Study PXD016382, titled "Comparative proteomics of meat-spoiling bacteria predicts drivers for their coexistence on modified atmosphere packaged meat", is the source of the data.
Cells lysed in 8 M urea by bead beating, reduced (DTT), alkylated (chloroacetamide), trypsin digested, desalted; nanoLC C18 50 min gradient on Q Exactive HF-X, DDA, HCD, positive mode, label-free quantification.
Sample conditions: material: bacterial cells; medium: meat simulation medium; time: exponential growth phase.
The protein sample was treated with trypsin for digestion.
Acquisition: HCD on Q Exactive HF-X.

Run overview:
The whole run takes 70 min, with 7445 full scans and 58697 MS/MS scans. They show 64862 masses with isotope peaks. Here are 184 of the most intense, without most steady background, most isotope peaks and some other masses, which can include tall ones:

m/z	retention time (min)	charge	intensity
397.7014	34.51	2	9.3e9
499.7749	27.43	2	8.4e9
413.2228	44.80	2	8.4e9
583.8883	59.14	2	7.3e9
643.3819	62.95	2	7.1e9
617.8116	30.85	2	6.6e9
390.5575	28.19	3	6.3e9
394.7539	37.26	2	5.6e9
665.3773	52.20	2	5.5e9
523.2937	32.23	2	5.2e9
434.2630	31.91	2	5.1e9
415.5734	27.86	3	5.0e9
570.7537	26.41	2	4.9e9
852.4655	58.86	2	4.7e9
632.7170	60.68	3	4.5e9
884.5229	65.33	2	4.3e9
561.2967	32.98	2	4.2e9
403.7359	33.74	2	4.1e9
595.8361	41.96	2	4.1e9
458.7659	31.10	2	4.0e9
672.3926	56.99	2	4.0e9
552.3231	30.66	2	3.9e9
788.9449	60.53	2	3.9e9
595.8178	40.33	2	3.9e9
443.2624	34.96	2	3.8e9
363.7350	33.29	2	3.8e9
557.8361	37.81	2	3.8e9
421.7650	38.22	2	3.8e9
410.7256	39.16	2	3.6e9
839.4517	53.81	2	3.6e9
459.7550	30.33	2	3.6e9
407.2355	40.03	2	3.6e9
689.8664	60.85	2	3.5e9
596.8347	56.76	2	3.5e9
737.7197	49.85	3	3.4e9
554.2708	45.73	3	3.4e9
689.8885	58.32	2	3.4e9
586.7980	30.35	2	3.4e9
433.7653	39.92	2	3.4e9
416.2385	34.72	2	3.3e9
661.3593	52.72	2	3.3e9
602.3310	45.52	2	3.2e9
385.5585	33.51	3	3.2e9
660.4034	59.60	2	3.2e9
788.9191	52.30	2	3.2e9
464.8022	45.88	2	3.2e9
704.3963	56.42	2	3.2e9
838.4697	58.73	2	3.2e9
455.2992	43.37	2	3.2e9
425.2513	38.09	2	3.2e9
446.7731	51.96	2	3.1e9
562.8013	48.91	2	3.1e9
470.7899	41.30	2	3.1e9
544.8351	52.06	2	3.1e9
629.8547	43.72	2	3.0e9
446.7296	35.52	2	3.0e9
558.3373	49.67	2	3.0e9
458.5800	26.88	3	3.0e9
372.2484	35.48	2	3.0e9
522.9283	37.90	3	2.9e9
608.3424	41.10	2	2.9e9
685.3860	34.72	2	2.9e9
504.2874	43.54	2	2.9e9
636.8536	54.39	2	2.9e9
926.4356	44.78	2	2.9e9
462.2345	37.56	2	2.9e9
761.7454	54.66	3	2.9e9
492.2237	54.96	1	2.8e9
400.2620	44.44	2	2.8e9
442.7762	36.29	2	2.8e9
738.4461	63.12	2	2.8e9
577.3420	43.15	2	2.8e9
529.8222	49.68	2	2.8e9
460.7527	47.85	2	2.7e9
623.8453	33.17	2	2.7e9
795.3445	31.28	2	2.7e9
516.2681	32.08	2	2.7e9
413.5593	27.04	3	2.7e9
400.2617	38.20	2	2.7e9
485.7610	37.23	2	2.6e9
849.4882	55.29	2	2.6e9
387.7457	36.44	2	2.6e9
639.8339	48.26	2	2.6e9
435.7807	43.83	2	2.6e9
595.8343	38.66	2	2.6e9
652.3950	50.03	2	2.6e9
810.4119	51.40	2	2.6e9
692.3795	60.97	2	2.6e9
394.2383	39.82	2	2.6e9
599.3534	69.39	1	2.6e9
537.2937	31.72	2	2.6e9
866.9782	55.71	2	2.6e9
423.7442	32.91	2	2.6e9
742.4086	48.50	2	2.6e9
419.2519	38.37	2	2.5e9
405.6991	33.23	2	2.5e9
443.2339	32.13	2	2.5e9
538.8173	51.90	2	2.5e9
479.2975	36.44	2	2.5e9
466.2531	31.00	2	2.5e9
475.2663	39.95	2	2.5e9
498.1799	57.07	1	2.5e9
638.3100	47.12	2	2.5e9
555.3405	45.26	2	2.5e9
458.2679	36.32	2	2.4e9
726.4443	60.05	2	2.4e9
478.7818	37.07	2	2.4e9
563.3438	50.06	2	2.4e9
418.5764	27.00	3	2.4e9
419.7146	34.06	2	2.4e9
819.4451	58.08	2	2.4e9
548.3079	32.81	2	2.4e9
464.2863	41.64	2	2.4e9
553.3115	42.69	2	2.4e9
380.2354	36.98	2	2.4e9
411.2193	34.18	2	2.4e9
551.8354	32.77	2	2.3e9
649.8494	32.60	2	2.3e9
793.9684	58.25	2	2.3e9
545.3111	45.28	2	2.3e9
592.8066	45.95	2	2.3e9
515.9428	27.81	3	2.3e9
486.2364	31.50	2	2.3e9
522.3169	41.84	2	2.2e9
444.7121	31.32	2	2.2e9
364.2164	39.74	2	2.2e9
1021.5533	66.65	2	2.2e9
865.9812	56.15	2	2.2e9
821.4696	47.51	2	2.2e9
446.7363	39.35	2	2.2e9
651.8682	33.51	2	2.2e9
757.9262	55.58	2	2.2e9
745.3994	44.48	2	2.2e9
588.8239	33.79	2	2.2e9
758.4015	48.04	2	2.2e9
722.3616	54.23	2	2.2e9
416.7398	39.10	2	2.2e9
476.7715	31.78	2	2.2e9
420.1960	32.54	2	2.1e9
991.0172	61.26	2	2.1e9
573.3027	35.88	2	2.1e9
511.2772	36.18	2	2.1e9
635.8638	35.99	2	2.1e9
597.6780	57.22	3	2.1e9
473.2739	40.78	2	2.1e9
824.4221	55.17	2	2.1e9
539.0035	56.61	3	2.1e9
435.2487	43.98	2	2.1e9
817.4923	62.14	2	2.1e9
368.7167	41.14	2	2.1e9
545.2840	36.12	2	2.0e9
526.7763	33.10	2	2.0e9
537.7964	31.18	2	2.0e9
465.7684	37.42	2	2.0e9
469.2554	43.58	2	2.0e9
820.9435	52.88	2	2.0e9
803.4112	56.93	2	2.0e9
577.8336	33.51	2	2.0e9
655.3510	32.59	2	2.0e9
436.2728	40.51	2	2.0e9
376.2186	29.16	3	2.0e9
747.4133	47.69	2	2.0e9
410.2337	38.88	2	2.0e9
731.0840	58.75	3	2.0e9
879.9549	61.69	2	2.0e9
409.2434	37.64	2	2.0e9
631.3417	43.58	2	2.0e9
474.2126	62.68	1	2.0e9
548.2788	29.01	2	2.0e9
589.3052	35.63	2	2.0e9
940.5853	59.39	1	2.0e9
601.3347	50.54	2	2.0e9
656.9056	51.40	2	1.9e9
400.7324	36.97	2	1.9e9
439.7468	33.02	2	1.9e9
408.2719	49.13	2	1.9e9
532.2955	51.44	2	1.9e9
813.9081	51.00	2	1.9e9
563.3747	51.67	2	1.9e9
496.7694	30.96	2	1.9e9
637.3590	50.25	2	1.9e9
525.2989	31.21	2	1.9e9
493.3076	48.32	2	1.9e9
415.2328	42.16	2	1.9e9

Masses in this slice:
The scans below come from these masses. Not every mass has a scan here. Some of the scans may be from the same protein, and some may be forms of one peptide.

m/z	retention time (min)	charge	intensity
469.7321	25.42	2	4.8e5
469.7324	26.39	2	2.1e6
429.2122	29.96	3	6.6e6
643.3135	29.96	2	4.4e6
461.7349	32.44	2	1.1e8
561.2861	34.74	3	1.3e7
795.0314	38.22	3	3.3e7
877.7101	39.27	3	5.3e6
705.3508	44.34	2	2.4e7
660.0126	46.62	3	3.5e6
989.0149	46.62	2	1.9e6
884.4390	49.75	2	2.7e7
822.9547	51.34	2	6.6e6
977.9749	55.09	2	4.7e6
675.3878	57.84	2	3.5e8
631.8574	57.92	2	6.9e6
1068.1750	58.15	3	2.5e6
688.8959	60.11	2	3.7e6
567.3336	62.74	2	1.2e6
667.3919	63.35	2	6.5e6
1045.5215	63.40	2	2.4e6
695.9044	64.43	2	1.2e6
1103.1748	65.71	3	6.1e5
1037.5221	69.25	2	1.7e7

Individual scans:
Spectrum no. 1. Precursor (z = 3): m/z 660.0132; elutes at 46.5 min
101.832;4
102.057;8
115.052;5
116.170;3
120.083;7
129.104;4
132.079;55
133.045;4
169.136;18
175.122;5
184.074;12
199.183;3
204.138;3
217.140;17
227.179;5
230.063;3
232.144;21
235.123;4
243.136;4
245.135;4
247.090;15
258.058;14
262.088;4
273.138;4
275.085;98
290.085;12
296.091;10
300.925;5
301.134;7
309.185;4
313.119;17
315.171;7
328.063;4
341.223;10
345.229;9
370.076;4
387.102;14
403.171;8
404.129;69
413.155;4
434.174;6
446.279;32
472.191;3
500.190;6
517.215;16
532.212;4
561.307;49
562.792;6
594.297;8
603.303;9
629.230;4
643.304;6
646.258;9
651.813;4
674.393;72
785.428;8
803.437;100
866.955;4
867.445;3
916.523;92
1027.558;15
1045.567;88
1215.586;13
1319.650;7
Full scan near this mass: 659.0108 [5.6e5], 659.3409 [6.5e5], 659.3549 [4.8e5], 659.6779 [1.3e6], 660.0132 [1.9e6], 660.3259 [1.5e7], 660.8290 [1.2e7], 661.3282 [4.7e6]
Possible identities: unidentified

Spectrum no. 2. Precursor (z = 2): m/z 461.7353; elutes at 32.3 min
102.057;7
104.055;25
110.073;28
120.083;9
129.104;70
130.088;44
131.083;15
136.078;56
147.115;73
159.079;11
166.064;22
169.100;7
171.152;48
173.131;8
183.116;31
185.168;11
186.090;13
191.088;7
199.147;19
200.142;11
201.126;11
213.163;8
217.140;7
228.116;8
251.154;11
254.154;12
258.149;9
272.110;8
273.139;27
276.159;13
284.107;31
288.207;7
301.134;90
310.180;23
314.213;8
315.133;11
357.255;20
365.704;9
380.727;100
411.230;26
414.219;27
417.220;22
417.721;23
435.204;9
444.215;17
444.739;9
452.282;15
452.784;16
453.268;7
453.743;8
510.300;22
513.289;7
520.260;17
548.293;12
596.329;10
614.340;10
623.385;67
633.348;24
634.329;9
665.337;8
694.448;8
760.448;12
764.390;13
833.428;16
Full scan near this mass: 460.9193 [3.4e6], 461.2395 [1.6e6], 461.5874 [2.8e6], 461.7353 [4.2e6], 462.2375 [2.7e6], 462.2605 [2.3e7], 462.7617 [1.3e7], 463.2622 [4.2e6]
Possible identities: {"ASMINQMK": "strong, 95%"}
Identified fragments: 147.115 [y1], 129.104 [y1-H2O], 130.088 [y1-NH3], 104.055 [Imm-M], 633.348 [y5], 520.260 [y4], 131.083 [a2], 764.390 [y6], 159.079 [b2], 272.110 [b3-H2O]
Likely co-fragmented peptide: YHLVTYK (2+, m/z 462.26): 301.134 [b2], 310.180 [y2], 411.230 [y3], 414.219 [b3], 510.300 [y4], 513.289 [b4], 614.340 [b5], 623.385 [y5], 760.448 [y6]

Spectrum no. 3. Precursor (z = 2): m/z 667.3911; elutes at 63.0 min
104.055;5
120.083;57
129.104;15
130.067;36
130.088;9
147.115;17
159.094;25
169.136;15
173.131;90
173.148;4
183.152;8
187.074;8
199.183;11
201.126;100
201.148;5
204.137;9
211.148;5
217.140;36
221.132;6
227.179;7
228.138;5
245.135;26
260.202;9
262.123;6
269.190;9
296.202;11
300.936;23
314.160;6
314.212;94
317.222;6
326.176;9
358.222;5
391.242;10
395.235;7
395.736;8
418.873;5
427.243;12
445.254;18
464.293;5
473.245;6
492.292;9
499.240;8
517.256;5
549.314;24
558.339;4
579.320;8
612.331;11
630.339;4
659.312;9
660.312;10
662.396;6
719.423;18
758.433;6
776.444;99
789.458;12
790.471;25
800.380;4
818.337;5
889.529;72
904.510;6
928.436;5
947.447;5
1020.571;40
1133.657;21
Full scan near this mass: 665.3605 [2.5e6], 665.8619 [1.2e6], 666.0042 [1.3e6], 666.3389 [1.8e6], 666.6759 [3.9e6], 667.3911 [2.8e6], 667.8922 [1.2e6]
Possible identities: {"SILMLGGIGTMLK": "very strong, 99%"}
Identified fragments: 201.126 [b2], 776.444 [y8], 314.212 [b3], 173.131 [a2], 889.529 [y9], 1020.571 [y10], 217.140 [int. LM-CO], 245.135 [int. LM], 549.314 [y5], 1133.657 [y11], 445.254 [b4], 719.423 [y7], 147.115 [y1], 129.104 [y1-H2O], 427.243 [b4-H2O], 296.202 [b3-H2O], 199.183 [int. IL-CO], 391.242 [y3], 130.088 [y1-NH3], 260.202 [y2], 492.292 [y4], 227.179 [int. IL], 662.396 [y6], 758.433 [y8-H2O], 358.222 [int. ILM], 228.138 [int. LGG], 104.055 [Imm-M], 558.339 [b5]
Likely co-fragmented peptide: DKGETGAWTFNPIDFLGK (3+, m/z 666.01): 204.137 [y2], 317.222 [y3], 464.293 [y4], 579.320 [y5], 659.312 [b7], 789.458 [y7]

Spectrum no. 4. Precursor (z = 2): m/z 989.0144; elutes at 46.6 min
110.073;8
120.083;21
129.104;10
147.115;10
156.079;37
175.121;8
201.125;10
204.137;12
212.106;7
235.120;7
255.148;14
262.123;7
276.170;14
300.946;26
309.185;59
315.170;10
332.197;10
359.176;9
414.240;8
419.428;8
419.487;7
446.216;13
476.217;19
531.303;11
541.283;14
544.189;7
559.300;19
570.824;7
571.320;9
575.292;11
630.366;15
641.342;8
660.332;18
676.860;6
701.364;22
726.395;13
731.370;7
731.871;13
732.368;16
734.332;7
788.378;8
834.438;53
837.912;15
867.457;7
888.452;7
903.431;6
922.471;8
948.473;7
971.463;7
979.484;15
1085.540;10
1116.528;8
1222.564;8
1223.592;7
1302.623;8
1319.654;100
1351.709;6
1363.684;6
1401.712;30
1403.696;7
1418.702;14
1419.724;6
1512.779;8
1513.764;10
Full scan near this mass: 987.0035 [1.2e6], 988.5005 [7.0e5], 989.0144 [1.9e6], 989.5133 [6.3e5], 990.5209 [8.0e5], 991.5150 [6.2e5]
Possible identities: {"LMNSLVPHYYEGQLQGK": "very strong, 99%"}
Identified fragments: 1319.654 [y11], 1401.712 [y12-NH3], 559.300 [b5], 660.332 [y11(2+)], 630.366 [y6], 541.283 [b5-H2O], 446.216 [b4], 204.137 [y2], 531.303 [a5], 315.170 [y3-NH3], 129.104 [y1-H2O], 1085.540 [y9], 147.115 [y1], 332.197 [y3], 359.176 [b3], 641.342 [b6-NH3], 922.471 [y8], 414.240 [int. NSLV], 1302.623 [y11-NH3], 110.073 [Imm-H]

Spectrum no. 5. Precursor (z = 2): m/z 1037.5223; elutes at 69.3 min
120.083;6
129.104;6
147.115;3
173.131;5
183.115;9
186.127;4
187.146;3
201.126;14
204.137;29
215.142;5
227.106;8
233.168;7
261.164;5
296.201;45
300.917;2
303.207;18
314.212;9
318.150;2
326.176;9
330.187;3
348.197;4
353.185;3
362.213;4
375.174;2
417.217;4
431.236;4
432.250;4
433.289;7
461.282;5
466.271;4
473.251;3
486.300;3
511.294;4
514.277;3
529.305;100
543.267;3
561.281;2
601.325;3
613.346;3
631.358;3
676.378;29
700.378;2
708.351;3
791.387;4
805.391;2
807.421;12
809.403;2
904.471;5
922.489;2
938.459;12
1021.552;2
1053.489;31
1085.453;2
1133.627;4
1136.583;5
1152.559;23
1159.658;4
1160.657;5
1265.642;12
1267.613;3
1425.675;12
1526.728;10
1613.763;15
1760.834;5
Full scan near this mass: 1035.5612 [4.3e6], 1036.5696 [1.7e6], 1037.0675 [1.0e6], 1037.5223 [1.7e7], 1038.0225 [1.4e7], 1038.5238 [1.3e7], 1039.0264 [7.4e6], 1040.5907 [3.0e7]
Possible identities: {"VTIFSTC[+57.0215]LVDMMFPEVGK": "very strong, 99%"}
Identified fragments: 529.305 [y5], 296.201 [b3-H2O], 1053.489 [y9], 204.137 [y2], 676.378 [y6], 1152.559 [y10], 303.207 [y3], 1613.763 [y14], 201.126 [b2], 938.459 [y8], 1425.675 [y12], 807.421 [y7], 1265.642 [y11], 1526.728 [y13], 183.115 [b2-H2O], 326.176 [int. PEV], 314.212 [b3], 227.106 [int. PE], 233.168 [int. IF-CO], 433.289 [a4], 120.083 [Imm-F], 129.104 [y1-H2O], 173.131 [a2], 1760.834 [y15], 461.282 [b4], 1136.583 [b10], 261.164 [int. IF], 904.471 [b8-H2O], 215.142 [int. TI], 511.294 [y5-H2O], 432.250 [y4], 791.387 [b7-H2O], 362.213 [int. TIF], 186.127 [y2-H2O], 348.197 [int. IFS], 147.115 [y1], 631.358 [b6-H2O], 1267.613 [b11], 187.146 [int. TI-CO], 330.187 [int. IFS-H2O], 809.403 [b7], 1021.552 [b9], 375.174 [int. TC[+57.0215]L], 922.489 [b8]

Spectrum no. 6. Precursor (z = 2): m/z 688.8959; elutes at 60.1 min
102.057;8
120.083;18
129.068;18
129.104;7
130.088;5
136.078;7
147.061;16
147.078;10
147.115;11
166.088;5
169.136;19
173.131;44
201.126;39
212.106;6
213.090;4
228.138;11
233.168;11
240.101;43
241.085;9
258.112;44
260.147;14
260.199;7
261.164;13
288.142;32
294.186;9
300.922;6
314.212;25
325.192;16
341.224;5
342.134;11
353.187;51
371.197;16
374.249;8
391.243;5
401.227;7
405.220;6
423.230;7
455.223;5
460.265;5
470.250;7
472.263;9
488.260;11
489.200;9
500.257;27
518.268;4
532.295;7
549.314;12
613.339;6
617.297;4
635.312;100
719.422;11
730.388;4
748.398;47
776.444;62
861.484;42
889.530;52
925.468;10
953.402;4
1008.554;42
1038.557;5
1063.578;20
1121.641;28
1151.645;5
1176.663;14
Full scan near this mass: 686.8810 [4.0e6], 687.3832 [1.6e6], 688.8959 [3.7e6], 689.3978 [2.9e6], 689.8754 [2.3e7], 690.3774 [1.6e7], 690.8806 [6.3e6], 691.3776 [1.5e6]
Possible identities: no confident match

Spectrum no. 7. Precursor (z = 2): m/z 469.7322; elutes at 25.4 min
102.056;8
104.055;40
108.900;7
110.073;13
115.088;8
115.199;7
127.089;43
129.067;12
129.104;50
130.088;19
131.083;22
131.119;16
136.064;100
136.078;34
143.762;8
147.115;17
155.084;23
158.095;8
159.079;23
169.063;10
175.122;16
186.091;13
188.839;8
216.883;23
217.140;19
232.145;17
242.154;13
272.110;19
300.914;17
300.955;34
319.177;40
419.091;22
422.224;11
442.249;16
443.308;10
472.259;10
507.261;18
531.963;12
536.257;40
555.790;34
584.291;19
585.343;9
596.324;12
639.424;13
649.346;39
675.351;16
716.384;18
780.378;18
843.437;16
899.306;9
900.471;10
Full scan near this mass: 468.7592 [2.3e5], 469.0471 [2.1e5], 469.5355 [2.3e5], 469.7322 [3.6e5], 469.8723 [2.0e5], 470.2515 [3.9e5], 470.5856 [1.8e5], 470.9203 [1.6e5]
Against scan 2, the neutral mass is about 15.99 Da heavier. The peaks in common include scan 2's b2 and y1. Shifted by that mass: scan 2's y4 to 536.257, y5 to 649.346, y6 to 780.378.
Possible identities: {"ASMINQM[+15.9949]K": "very strong, 98%"}
Identified fragments: 129.104 [y1-H2O], 536.257 [y4], 104.055 [Imm-M], 649.346 [y5], 159.079 [b2], 131.083 [a2], 130.088 [y1-NH3], 272.110 [b3-H2O], 716.384 [y6-CH4SO], 780.378 [y6], 147.115 [y1], 472.259 [y4-CH4SO], 585.343 [y5-CH4SO]

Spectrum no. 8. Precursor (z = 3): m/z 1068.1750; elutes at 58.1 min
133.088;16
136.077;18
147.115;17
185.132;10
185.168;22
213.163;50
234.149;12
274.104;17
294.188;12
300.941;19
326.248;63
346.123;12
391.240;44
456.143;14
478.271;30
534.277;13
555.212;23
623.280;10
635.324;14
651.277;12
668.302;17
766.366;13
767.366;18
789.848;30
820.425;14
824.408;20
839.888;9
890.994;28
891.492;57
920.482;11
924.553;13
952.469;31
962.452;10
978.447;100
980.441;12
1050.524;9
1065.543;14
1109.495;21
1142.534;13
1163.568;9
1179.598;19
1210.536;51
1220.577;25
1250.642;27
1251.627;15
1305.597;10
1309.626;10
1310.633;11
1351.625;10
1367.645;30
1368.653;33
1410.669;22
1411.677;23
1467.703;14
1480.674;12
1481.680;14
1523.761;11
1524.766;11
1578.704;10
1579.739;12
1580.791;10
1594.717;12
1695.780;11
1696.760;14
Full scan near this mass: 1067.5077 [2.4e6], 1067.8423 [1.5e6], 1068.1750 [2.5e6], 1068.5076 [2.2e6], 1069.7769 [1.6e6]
Possible identities: {"EQLQHLYDDYTGDVLC[+57.0215]ANIQNTMSPFK isolated at M+2": "very strong, 99%"}
Identified fragments: 391.240 [y3], 952.469 [y8], 789.848 [b13(2+)], 478.271 [y4], 1250.642 [y11], 1411.677 [y12 13C], 1410.669 [y12], 824.408 [y7], 1179.598 [y10], 136.077 [Imm-Y], 147.115 [y1], 1065.543 [y9], 1142.534 [b9], 346.123 [int. C[+57.0215]AN], 294.188 [y2], 1524.766 [y13 13C], 1523.761 [y13], 1578.704 [b13], 1305.597 [b10], 1351.625 [y23(2+)]

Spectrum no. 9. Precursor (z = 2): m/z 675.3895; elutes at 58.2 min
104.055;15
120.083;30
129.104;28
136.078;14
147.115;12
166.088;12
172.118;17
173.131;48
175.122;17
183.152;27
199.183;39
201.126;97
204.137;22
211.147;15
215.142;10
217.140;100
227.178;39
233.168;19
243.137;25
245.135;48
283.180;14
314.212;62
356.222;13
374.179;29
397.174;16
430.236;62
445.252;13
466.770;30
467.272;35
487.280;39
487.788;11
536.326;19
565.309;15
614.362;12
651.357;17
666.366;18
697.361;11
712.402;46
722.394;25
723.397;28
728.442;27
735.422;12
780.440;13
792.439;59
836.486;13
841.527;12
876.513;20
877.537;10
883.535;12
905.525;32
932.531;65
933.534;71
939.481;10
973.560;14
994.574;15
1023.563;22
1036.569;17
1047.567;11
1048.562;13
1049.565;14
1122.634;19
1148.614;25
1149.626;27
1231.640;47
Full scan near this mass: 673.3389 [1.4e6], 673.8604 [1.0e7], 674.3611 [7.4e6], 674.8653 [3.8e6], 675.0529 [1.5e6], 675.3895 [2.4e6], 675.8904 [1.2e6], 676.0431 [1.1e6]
Compared with scan 3, the neutral mass is about 16.00 Da heavier. The peaks in common include scan 3's b2, b3, b4 and y1. Moved by the same mass: that scan's y5 to 565.309, y7 to 735.422, y8 to 792.439, y9 to 905.525, y10 to 1036.569.
Possible identities: {"SILMLGGIGTM[+15.9949]LK": "very strong, 99%"}
Identified fragments: 201.126 [b2], 314.212 [b3], 792.439 [y8], 173.131 [a2], 905.525 [y9], 129.104 [y1-H2O], 728.442 [y8-CH4SO], 1036.569 [y10], 565.309 [y5], 104.055 [Imm-M], 445.252 [b4], 147.115 [y1], 735.422 [y7], 841.527 [y9-CH4SO]

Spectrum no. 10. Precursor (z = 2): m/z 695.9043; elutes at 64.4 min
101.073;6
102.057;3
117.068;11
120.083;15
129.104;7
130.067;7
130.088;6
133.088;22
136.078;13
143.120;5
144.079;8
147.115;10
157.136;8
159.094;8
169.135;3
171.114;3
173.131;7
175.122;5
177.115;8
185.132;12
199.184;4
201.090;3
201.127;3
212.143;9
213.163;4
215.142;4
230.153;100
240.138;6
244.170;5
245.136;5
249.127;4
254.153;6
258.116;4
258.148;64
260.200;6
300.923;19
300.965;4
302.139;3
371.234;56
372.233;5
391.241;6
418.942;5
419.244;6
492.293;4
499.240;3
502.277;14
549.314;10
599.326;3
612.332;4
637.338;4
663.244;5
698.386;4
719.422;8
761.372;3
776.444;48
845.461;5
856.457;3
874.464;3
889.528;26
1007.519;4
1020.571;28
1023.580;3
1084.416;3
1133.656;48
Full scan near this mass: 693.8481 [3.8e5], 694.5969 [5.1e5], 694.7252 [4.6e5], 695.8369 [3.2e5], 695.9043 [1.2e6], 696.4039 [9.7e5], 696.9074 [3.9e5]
Compared with scan 3, the neutral mass is about 57.03 Da heavier. Recurring here: scan 3's y3, y4, y5, y7, y8, y9, y10 and y11. Shifted by that mass: that scan's b2 to 258.148, b3 to 371.234, b4 to 502.277.
Possible identities: {"[+57.0215]-SILMLGGIGTMLK": "moderate, 70%", "other": "very weak, 30%"}
Identified fragments: 230.153 [a2], 258.148 [b2], 371.234 [b3], 1133.656 [y11], 776.444 [y8], 1020.571 [y10], 889.528 [y9], 502.277 [b4], 117.068 [a1], 549.314 [y5], 147.115 [y1], 719.422 [y7], 129.104 [y1-H2O], 240.138 [b2-H2O], 391.241 [y3], 130.088 [y1-NH3], 260.200 [y2], 245.136 [int. LM], 143.120 [int. LG-CO], 492.293 [y4], 171.114 [int. LG]

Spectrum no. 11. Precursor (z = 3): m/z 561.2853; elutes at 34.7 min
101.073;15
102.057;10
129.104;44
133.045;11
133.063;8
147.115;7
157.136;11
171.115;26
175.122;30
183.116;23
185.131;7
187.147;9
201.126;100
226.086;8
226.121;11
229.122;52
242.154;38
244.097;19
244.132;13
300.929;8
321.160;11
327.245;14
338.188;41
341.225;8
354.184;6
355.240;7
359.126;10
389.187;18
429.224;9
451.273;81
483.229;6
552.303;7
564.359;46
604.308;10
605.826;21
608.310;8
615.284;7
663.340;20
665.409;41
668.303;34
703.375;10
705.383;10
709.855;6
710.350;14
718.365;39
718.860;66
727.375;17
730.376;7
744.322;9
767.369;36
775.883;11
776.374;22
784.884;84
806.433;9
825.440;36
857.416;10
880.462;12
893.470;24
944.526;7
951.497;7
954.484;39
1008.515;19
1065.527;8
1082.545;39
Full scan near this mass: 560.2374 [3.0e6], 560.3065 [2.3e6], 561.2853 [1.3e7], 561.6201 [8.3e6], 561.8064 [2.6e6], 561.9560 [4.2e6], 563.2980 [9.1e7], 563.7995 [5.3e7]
Possible identities: {"IDQDKQEC[+57.0215]TIIYR": "very strong, 99%"}
Identified fragments: 201.126 [a2], 784.884 [y12(2+)], 451.273 [y3], 718.860 [y11-NH3(2+)], 229.122 [b2], 564.359 [y4], 665.409 [y5], 338.188 [y2], 954.484 [y7], 1082.545 [y8], 718.365 [y11-H2O(2+)], 825.440 [y6], 175.122 [y1], 776.374 [y12-NH3(2+)], 605.826 [y9(2+)], 663.340 [y10(2+)], 244.097 [int. DQ], 727.375 [y11(2+)], 101.073 [Imm-Q], 710.350 [b6-H2O], 244.132 [int. DK], 775.883 [y12-H2O(2+)], 133.045 [Imm-C(cam)], 321.160 [y2-NH3], 857.416 [b7], 102.057 [Imm-E], 359.126 [int. DQD], 1065.527 [y8-NH3]
Likely co-fragmented peptide: IGALVSM[+15.9949]ETGK (2+, m/z 561.30): 147.115 [y1], 171.115 [b2], 242.154 [b3], 355.240 [b4], 668.303 [y6], 767.369 [y7], 880.462 [y8], 951.497 [y9], 1008.515 [y10]

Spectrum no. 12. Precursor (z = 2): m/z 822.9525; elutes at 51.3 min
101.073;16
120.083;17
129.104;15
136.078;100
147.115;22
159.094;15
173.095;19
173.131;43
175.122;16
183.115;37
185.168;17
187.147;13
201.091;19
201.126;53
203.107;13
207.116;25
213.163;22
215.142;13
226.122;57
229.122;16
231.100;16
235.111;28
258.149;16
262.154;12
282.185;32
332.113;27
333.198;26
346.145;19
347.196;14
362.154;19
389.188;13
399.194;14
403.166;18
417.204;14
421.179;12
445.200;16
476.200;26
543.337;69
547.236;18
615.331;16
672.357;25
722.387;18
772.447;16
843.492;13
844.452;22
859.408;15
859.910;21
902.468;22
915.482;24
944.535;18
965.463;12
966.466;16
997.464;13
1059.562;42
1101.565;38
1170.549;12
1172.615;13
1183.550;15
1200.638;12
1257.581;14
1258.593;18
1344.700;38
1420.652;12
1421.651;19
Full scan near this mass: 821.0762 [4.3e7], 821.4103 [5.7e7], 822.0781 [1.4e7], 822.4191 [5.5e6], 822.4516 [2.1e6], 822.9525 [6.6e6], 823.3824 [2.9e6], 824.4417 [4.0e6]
Possible identities: {"VTVN[+0.9840]GIDTATQPLWK isolated at M+1": "strong, 90%"}
Identified fragments: 543.337 [y4], 201.126 [b2], 173.131 [a2], 1059.562 [y9], 1101.565 [b11], 1344.700 [y12], 183.115 [b2-H2O], 282.185 [b3-H2O], 333.198 [y2], 147.115 [y1], 722.387 [y13(2+)], 944.535 [y8], 101.073 [Imm-Q], 772.447 [y6], 129.104 [y1-H2O], 159.094 [Imm-W], 843.492 [y7]

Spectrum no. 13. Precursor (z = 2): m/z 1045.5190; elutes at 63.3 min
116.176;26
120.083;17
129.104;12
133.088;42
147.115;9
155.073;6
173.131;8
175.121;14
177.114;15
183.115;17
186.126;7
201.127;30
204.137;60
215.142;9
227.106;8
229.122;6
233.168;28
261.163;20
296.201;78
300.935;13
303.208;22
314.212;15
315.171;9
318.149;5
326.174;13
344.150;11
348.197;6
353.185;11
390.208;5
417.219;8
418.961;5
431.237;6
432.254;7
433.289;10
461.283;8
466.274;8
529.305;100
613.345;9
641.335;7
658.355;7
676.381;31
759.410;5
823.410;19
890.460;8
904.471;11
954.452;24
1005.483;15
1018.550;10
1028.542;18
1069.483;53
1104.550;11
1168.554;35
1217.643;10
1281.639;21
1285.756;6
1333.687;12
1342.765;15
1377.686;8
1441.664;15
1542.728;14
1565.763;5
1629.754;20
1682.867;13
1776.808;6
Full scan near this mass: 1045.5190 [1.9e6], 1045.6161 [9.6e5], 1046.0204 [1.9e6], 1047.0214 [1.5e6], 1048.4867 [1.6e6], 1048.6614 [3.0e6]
Compared with scan 5, the neutral mass is about 15.99 Da heavier. Recurring here: that scan's b3, b4, y1, y2, y3, y4, y5 and y6. Moved by the same mass: scan 5's y7 to 823.410, y8 to 954.452, y9 to 1069.483, y10 to 1168.554, y11 to 1281.639.
Possible identities: {"VTIFSTC[+57.0215]LVDMM[+15.9949]FPEVGK": "strong, 95%"}
Identified fragments: 529.305 [y5], 296.201 [b3-H2O], 204.137 [y2], 1069.483 [y9], 1168.554 [y10], 676.381 [y6], 201.127 [b2], 233.168 [int. IF-CO], 954.452 [y8], 303.208 [y3], 1281.639 [y11], 261.163 [int. IF], 1629.754 [y14], 823.410 [y7], 183.115 [b2-H2O], 120.083 [Imm-F], 314.212 [b3], 1005.483 [y9-CH4SO], 1441.664 [y12], 1542.728 [y13], 326.174 [int. PEV], 129.104 [y1-H2O], 1104.550 [y10-CH4SO], 904.471 [b8-H2O], 1217.643 [y11-CH4SO], 433.289 [a4], 147.115 [y1], 215.142 [int. TI], 227.106 [int. PE], 461.283 [b4], 173.131 [a2], 890.460 [y8-CH4SO], 432.254 [y4], 186.126 [y2-H2O], 1776.808 [y15], 348.197 [int. IFS], 229.122 [int. EV], 1565.763 [y14-CH4SO], 759.410 [y7-CH4SO]

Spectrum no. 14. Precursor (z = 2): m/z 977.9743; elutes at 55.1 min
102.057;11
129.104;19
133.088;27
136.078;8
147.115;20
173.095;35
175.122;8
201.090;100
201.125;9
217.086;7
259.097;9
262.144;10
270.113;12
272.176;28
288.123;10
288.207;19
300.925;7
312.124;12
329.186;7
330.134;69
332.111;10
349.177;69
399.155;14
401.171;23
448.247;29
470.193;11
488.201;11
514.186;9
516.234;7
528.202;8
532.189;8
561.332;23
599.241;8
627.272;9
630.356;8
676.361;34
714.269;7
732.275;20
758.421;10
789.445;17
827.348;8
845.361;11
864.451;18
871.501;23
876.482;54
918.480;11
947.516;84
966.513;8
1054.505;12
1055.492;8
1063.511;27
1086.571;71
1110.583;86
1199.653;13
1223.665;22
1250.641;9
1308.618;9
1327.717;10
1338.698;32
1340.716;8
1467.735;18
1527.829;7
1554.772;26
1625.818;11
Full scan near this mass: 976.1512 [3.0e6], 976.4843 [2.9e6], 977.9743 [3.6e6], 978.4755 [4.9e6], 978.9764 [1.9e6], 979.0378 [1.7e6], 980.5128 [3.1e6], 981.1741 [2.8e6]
Possible identities: {"AEEASEDLYASIDLVSDK": "very strong, 99%"}
Identified fragments: 201.090 [b2], 1110.583 [y10], 947.516 [y9], 349.177 [y3], 330.134 [b3], 876.482 [y8], 173.095 [a2], 676.361 [y6], 1338.698 [y12], 448.247 [y4], 1554.772 [y14], 561.332 [y5], 401.171 [b4], 1223.665 [y11], 147.115 [y1], 732.275 [b7], 129.104 [y1-H2O], 1467.735 [y13], 789.445 [y7], 270.113 [int. EAS-H2O], 312.124 [b3-H2O], 488.201 [b5], 845.361 [b8], 470.193 [b5-H2O], 1625.818 [y15], 102.057 [Imm-E], 332.111 [int. SED], 262.144 [y2], 288.123 [int. EAS], 259.097 [int. EE], 201.125 [int. SI], 827.348 [b8-H2O], 136.078 [Imm-Y], 599.241 [b6-H2O], 714.269 [b7-H2O], 217.086 [int. SE]

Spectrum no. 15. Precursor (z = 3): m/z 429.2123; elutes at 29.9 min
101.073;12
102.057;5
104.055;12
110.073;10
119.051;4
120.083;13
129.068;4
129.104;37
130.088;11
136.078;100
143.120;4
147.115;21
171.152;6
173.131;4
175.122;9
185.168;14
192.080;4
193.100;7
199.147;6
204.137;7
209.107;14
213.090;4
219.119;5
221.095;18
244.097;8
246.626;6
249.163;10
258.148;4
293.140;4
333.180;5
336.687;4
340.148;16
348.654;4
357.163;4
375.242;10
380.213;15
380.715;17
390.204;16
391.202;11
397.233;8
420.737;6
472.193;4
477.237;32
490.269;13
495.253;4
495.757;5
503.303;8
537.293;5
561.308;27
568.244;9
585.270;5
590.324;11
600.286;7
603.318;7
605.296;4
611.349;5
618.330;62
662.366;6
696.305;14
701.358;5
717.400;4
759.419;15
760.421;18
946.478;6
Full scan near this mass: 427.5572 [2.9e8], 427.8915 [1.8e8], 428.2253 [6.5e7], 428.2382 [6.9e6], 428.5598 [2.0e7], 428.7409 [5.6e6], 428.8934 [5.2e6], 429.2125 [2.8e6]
Possible identities: {"MAHPMQLSGGEK": "very strong, 99%"}
Identified fragments: 129.104 [y1-H2O], 477.237 [y5], 147.115 [y1], 340.148 [b3], 390.204 [y4], 696.305 [b6], 104.055 [Imm-M], 101.073 [Imm-Q], 590.324 [y6], 130.088 [y1-NH3], 110.073 [Imm-H], 568.244 [b5], 244.097 [int. GGE], 946.478 [y9], 701.358 [y7-NH3], 102.057 [Imm-E], 333.180 [y3], 357.163 [int. PMQ], 258.148 [y2-H2O], 348.654 [b6(2+)]

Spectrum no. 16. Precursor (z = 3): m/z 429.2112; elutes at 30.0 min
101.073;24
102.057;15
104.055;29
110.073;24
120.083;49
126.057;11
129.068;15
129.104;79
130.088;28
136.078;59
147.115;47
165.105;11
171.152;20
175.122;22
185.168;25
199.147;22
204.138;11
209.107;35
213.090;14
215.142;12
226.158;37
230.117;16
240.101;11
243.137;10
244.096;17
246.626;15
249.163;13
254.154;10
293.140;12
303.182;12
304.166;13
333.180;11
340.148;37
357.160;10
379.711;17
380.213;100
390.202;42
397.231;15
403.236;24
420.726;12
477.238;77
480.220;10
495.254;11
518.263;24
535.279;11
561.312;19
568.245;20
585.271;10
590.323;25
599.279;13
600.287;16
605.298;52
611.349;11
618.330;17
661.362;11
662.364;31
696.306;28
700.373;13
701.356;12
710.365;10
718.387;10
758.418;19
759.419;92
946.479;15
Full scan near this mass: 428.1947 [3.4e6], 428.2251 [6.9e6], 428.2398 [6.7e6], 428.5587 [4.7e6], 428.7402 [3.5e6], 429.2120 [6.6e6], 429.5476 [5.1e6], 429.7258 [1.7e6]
The same precursor as scan 15 and at about the same time. Recurring here: that scan's b5, b6, y1, y3, y4, y5, y6 and y9.
Possible identities: {"MAHPMQLSGGEK": "very strong, 99%"}
Identified fragments: 129.104 [y1-H2O], 477.238 [y5], 147.115 [y1], 390.202 [y4], 340.148 [b3], 104.055 [Imm-M], 696.306 [b6], 130.088 [y1-NH3], 590.323 [y6], 101.073 [Imm-Q], 110.073 [Imm-H], 568.245 [b5], 244.096 [int. GGE], 230.117 [y5-H2O(2+)], 946.479 [y9], 102.057 [Imm-E], 700.373 [y7-H2O], 701.356 [y7-NH3], 333.180 [y3], 718.387 [y7]

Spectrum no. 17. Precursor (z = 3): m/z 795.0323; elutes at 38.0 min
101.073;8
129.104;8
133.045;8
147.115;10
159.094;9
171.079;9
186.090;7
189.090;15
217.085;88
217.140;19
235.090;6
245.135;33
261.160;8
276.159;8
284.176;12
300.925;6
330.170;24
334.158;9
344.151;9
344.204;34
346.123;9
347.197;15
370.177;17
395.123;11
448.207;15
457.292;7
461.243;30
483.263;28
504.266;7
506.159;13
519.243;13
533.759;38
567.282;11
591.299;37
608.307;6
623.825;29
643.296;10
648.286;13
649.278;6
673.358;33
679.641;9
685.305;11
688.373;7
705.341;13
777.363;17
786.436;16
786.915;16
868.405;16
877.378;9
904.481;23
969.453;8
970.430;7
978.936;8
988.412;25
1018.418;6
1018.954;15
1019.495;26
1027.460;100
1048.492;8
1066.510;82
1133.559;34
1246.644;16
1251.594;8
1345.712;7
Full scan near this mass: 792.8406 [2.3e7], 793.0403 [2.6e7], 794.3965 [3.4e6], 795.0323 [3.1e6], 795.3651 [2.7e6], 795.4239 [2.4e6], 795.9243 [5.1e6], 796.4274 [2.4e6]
Possible identities: {"TDLPGSQIC[+57.0215]C[+57.0215]GQPTYNSGYHK": "very strong, 99%"}
Identified fragments: 1027.460 [y18(2+)], 217.085 [b2], 1066.510 [y9], 533.759 [y9(2+)], 591.299 [y5], 483.263 [int. PGSQI], 330.170 [b3], 370.177 [int. PGSQ], 868.405 [y7], 189.090 [a2], 1018.954 [y18-NH3(2+)], 705.341 [y6], 506.159 [int. C[+57.0215]C[+57.0215]GQ], 284.176 [y2], 685.305 [y18(3+)], 147.115 [y1], 643.296 [int. PGSQIC[+57.0215]], 346.123 [int. C[+57.0215]GQ], 969.453 [y8], 129.104 [y1-H2O], 101.073 [Imm-Q], 978.936 [y17(2+)], 133.045 [Imm-C(cam)], 1048.492 [y9-H2O], 1251.594 [y11], 186.090 [int. GQ], 504.266 [y4]

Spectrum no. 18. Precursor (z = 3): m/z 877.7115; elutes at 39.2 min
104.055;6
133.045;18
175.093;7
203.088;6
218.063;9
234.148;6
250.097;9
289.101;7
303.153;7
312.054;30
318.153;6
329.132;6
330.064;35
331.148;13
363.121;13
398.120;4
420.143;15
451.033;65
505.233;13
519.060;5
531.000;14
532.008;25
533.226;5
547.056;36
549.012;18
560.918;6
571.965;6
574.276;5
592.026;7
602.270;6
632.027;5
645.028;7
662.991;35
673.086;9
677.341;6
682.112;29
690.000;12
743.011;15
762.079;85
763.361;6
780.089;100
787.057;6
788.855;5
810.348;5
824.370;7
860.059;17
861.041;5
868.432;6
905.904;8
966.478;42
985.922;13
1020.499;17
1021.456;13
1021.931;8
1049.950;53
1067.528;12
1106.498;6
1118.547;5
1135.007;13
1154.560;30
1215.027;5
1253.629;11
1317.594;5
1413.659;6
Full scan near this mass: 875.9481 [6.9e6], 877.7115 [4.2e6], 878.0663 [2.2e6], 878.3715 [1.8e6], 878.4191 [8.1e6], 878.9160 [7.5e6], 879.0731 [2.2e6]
Possible identities: {"MAC[+57.0215]GIGAC[+57.0215]YAC[+57.0215]VC[+57.0215]HPTTGEETASK": "strong, 90%"}
Identified fragments: 1049.950 [y19(2+)], 133.045 [Imm-C(cam)], 1020.499 [y10], 420.143 [b4], 1135.007 [y21(2+)], 985.922 [y17(2+)], 505.233 [a5], 363.121 [b3], 905.904 [y16(2+)], 175.093 [a2], 824.370 [y15(2+)], 203.088 [b2], 1106.498 [y20(2+)], 104.055 [Imm-M], 234.148 [y2], 533.226 [b5], 1317.594 [y12], 1215.027 [y22(2+)], 810.348 [y22(3+)], 788.855 [y14(2+)]

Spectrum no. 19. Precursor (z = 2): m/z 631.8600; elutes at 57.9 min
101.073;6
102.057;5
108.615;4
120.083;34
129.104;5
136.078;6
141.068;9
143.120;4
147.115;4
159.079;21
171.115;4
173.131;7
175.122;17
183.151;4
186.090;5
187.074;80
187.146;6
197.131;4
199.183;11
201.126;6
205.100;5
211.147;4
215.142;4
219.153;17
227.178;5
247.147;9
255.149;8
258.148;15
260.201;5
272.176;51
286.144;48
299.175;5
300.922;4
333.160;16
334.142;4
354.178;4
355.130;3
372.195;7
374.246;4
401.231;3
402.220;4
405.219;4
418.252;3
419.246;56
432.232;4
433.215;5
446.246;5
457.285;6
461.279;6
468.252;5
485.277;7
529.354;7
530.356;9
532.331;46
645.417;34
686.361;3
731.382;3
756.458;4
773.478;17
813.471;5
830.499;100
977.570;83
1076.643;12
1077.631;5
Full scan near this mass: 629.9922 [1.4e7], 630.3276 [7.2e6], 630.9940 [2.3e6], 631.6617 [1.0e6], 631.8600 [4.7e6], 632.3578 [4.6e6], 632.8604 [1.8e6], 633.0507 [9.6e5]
Possible identities: {"GEVFGQILFPR": "very strong, 99%"}
Identified fragments: 830.499 [y7], 977.570 [y8], 187.074 [b2], 419.246 [y3], 272.176 [y2], 286.144 [b3], 532.331 [y4], 645.417 [y5], 120.083 [Imm-F], 159.079 [a2], 175.122 [y1], 773.478 [y6], 219.153 [int. VF-CO], 333.160 [int. FGQ], 258.148 [a3], 1076.643 [y9], 199.183 [int. IL-CO], 247.147 [int. VF], 255.149 [y2-NH3], 101.073 [Imm-Q], 299.175 [int. GQI], 813.471 [y7-NH3], 227.178 [int. IL], 205.100 [int. FG], 102.057 [Imm-E], 186.090 [int. GQ], 446.246 [int. FGQI], 433.215 [b4], 402.220 [y3-NH3], 432.232 [int. VFGQ], 756.458 [y6-NH3], 405.219 [a4], 731.382 [b7]

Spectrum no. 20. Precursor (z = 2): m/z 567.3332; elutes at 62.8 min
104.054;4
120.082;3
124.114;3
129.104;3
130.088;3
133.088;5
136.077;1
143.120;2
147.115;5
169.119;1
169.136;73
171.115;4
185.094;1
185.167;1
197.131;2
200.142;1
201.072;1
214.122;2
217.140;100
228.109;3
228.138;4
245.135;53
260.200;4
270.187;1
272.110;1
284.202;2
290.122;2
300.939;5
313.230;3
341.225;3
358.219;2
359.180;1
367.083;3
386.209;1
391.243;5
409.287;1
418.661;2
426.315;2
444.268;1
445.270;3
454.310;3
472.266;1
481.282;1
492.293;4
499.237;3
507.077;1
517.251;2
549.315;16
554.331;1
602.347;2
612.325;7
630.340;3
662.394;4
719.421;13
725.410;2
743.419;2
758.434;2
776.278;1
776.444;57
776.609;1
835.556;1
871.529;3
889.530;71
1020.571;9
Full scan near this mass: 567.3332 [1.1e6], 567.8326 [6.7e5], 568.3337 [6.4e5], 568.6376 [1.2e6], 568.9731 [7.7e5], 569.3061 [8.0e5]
Compared with scan 3, the neutral mass is about 200.12 Da lighter. The peaks in common include scan 3's y3, y4, y5, y6, y7, y8, y9 and y10. Moved by the same mass: that scan's b4 to 245.135 (b2 here), b5 to 358.219 (b3 here).
Possible identities: {"LMLGGIGTMLK": "very strong, 99%"}
Identified fragments: 217.140 [a2], 889.530 [y9], 776.444 [y8], 245.135 [b2], 549.315 [y5], 719.421 [y7], 1020.571 [y10], 147.115 [y1], 391.243 [y3], 104.054 [Imm-M], 492.293 [y4], 260.200 [y2], 662.394 [y6], 171.115 [int. LG], 228.138 [int. LGG], 341.225 [int. LGGI], 129.104 [y1-H2O], 445.270 [y9(2+)], 130.088 [y1-NH3], 358.219 [b3], 725.410 [b8-H2O], 758.434 [y8-H2O], 143.120 [int. LG-CO], 290.122 [int. GTM], 743.419 [b8], 272.110 [int. GTM-H2O], 444.268 [a5], 359.180 [int. MLGG], 472.266 [b5]

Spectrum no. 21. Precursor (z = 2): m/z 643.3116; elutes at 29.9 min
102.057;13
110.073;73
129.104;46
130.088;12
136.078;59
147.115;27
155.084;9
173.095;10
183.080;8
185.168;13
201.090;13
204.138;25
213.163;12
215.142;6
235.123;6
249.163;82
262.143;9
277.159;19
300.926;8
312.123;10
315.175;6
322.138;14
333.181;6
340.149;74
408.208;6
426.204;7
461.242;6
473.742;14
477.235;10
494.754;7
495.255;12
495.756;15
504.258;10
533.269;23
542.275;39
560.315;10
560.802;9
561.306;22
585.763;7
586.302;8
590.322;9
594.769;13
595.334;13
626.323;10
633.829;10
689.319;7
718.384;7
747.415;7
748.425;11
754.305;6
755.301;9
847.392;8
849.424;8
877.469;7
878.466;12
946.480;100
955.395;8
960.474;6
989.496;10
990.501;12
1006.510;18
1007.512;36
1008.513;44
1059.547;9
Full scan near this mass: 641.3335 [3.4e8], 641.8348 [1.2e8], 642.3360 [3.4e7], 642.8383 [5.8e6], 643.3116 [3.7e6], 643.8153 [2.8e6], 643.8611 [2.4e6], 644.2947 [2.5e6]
The same neutral mass as scan 16, in a different charge state and at about the same time. Recurring here: that scan's b3, y1, y3, y5, y6, y7 and y9.
Possible identities: {"MAHPMQLSGGEK": "very strong, 99%"}
Identified fragments: 946.480 [y9], 340.149 [b3], 110.073 [Imm-H], 129.104 [y1-H2O], 542.275 [y10(2+)], 147.115 [y1], 533.269 [y10-H2O(2+)], 473.742 [y9(2+)], 322.138 [b3-H2O], 102.057 [Imm-E], 130.088 [y1-NH3], 477.235 [y5], 590.322 [y6], 849.424 [y8], 718.384 [y7], 315.175 [y3-H2O], 333.181 [y3]

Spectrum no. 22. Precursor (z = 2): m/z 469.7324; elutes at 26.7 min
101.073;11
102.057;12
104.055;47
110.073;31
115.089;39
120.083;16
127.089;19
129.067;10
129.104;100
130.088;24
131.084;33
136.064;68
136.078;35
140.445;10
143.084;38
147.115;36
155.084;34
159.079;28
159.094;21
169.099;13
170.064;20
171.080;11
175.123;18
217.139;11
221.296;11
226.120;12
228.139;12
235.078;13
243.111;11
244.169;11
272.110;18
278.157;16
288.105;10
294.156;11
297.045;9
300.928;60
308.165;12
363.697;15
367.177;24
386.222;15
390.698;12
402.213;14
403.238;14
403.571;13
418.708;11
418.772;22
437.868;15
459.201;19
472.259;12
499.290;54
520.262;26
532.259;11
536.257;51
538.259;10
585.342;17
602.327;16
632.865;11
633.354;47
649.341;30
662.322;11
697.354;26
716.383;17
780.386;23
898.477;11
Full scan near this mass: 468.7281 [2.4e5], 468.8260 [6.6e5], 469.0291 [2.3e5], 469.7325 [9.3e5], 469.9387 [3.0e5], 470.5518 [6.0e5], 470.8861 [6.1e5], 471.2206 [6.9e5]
The same precursor as scan 7. A modification may sit on another residue here, which would move the fragments between the two sites. Shared peaks include scan 7's b2, y1 and y6.
Possible identities: {"ASM[+15.9949]INQMK": "moderate, 70%", "ASMINQM[+15.9949]K": "very weak, 25%"}
The peaks do not settle the modification site.
Identified fragments, assuming the first: 129.104 [y1-H2O], 633.354 [y5], 104.055 [Imm-M], 147.115 [y1], 131.084 [a2], 159.079 [b2], 520.262 [y4], 130.088 [y1-NH3], 780.386 [y6], 716.383 [y6-CH4SO], 278.157 [y2], 390.698 [y6(2+)], 101.073 [Imm-Q], 288.105 [b3-H2O]

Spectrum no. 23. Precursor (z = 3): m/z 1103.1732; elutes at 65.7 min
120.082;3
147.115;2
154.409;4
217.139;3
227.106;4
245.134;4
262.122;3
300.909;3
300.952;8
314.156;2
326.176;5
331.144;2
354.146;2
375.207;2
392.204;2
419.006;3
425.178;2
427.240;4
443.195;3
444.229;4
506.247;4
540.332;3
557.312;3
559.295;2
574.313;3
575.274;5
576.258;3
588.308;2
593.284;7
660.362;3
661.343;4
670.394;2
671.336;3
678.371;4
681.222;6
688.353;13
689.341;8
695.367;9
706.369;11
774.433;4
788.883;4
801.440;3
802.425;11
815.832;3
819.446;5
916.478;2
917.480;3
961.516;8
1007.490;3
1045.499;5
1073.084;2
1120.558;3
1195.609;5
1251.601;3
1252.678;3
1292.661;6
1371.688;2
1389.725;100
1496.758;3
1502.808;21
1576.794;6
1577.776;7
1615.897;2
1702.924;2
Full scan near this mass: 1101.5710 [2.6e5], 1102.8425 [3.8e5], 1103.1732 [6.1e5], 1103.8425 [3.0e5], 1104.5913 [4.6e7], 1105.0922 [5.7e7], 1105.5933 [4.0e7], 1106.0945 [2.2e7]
Possible identities: no confident match

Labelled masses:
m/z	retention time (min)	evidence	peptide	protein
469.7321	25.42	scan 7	ASMINQM[+15.9949]K	lutA
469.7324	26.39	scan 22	ASM[+15.9949]INQMK (site uncertain)	lutA
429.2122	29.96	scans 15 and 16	MAHPMQLSGGEK	ABC transporter domain-containing protein (A0A2X0QRL2)
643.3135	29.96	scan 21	MAHPMQLSGGEK	ABC transporter domain-containing protein (A0A2X0QRL2)
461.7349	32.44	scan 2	ASMINQMK	lutA
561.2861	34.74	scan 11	IDQDKQEC[+57.0215]TIIYR	pyrK
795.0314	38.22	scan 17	TDLPGSQIC[+57.0215]C[+57.0215]GQPTYNSGYHK	lutA
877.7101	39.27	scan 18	MAC[+57.0215]GIGAC[+57.0215]YAC[+57.0215]VC[+57.0215]HPTTGEETASK	pyrK
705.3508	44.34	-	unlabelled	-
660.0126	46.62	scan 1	unlabelled	-
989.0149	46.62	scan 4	LMNSLVPHYYEGQLQGK	ABC transporter domain-containing protein (A0A2X0QRL2)
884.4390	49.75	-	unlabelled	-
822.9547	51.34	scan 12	VTVN[+0.9840]GIDTATQPLWK isolated at M+1	ABC transporter domain-containing protein (A0A2X0QRL2)
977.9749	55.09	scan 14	AEEASEDLYASIDLVSDK	raiA
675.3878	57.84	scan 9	SILMLGGIGTM[+15.9949]LK	Putative NAD-disulfide oxidoreductase (A0A2X0S4Y5)
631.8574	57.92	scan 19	GEVFGQILFPR	Serine/threonine protein phosphatase (A0A291KH48)
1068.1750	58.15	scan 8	EQLQHLYDDYTGDVLC[+57.0215]ANIQNTMSPFK isolated at M+2	Serine/threonine protein phosphatase (A0A291KH48)
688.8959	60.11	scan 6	unlabelled	-
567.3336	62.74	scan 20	LMLGGIGTMLK	Putative NAD-disulfide oxidoreductase (A0A2X0S4Y5)
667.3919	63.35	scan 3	SILMLGGIGTMLK	Putative NAD-disulfide oxidoreductase (A0A2X0S4Y5)
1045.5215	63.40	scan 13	VTIFSTC[+57.0215]LVDMM[+15.9949]FPEVGK	lutA
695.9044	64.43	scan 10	[+57.0215]-SILMLGGIGTMLK (uncertain)	Putative NAD-disulfide oxidoreductase (A0A2X0S4Y5), if the peptide is right
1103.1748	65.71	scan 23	unlabelled	-
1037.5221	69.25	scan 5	VTIFSTC[+57.0215]LVDMMFPEVGK	lutA

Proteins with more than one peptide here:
- Scans 2, 5, 7, 13, 17 and 22: 3 peptides of Iron-sulfur oxidase component (lutA, A0A1D2K8Z4). These scans cover residues 3-20, 33-53 and 57-64 of its 243 residues.
- Scans 3, 9 and 20: 2 peptides of Putative NAD-disulfide oxidoreductase (BTBSAS_220014, A0A2X0S4Y5). These scans cover residues 380-392 of its 400 residues. Scan 10 may belong here too.
- Scans 4, 12, 15, 16 and 21: 3 peptides of ABC transporter domain-containing protein (BTBSAS_90047, A0A2X0QRL2). These scans cover residues 48-79 and 384-395 of its 483 residues.
- Scans 8 and 19: 2 peptides of Serine/threonine protein phosphatase (CNY62_08345, A0A291KH48). These scans cover residues 91-117 and 375-385 of its 450 residues.
- Scans 11 and 18: 2 peptides of Dihydroorotate dehydrogenase B (NAD(+)), electron transfer subunit (pyrK, A0A1D2LXU4). These scans cover residues 57-69 and 215-238 of its 254 residues.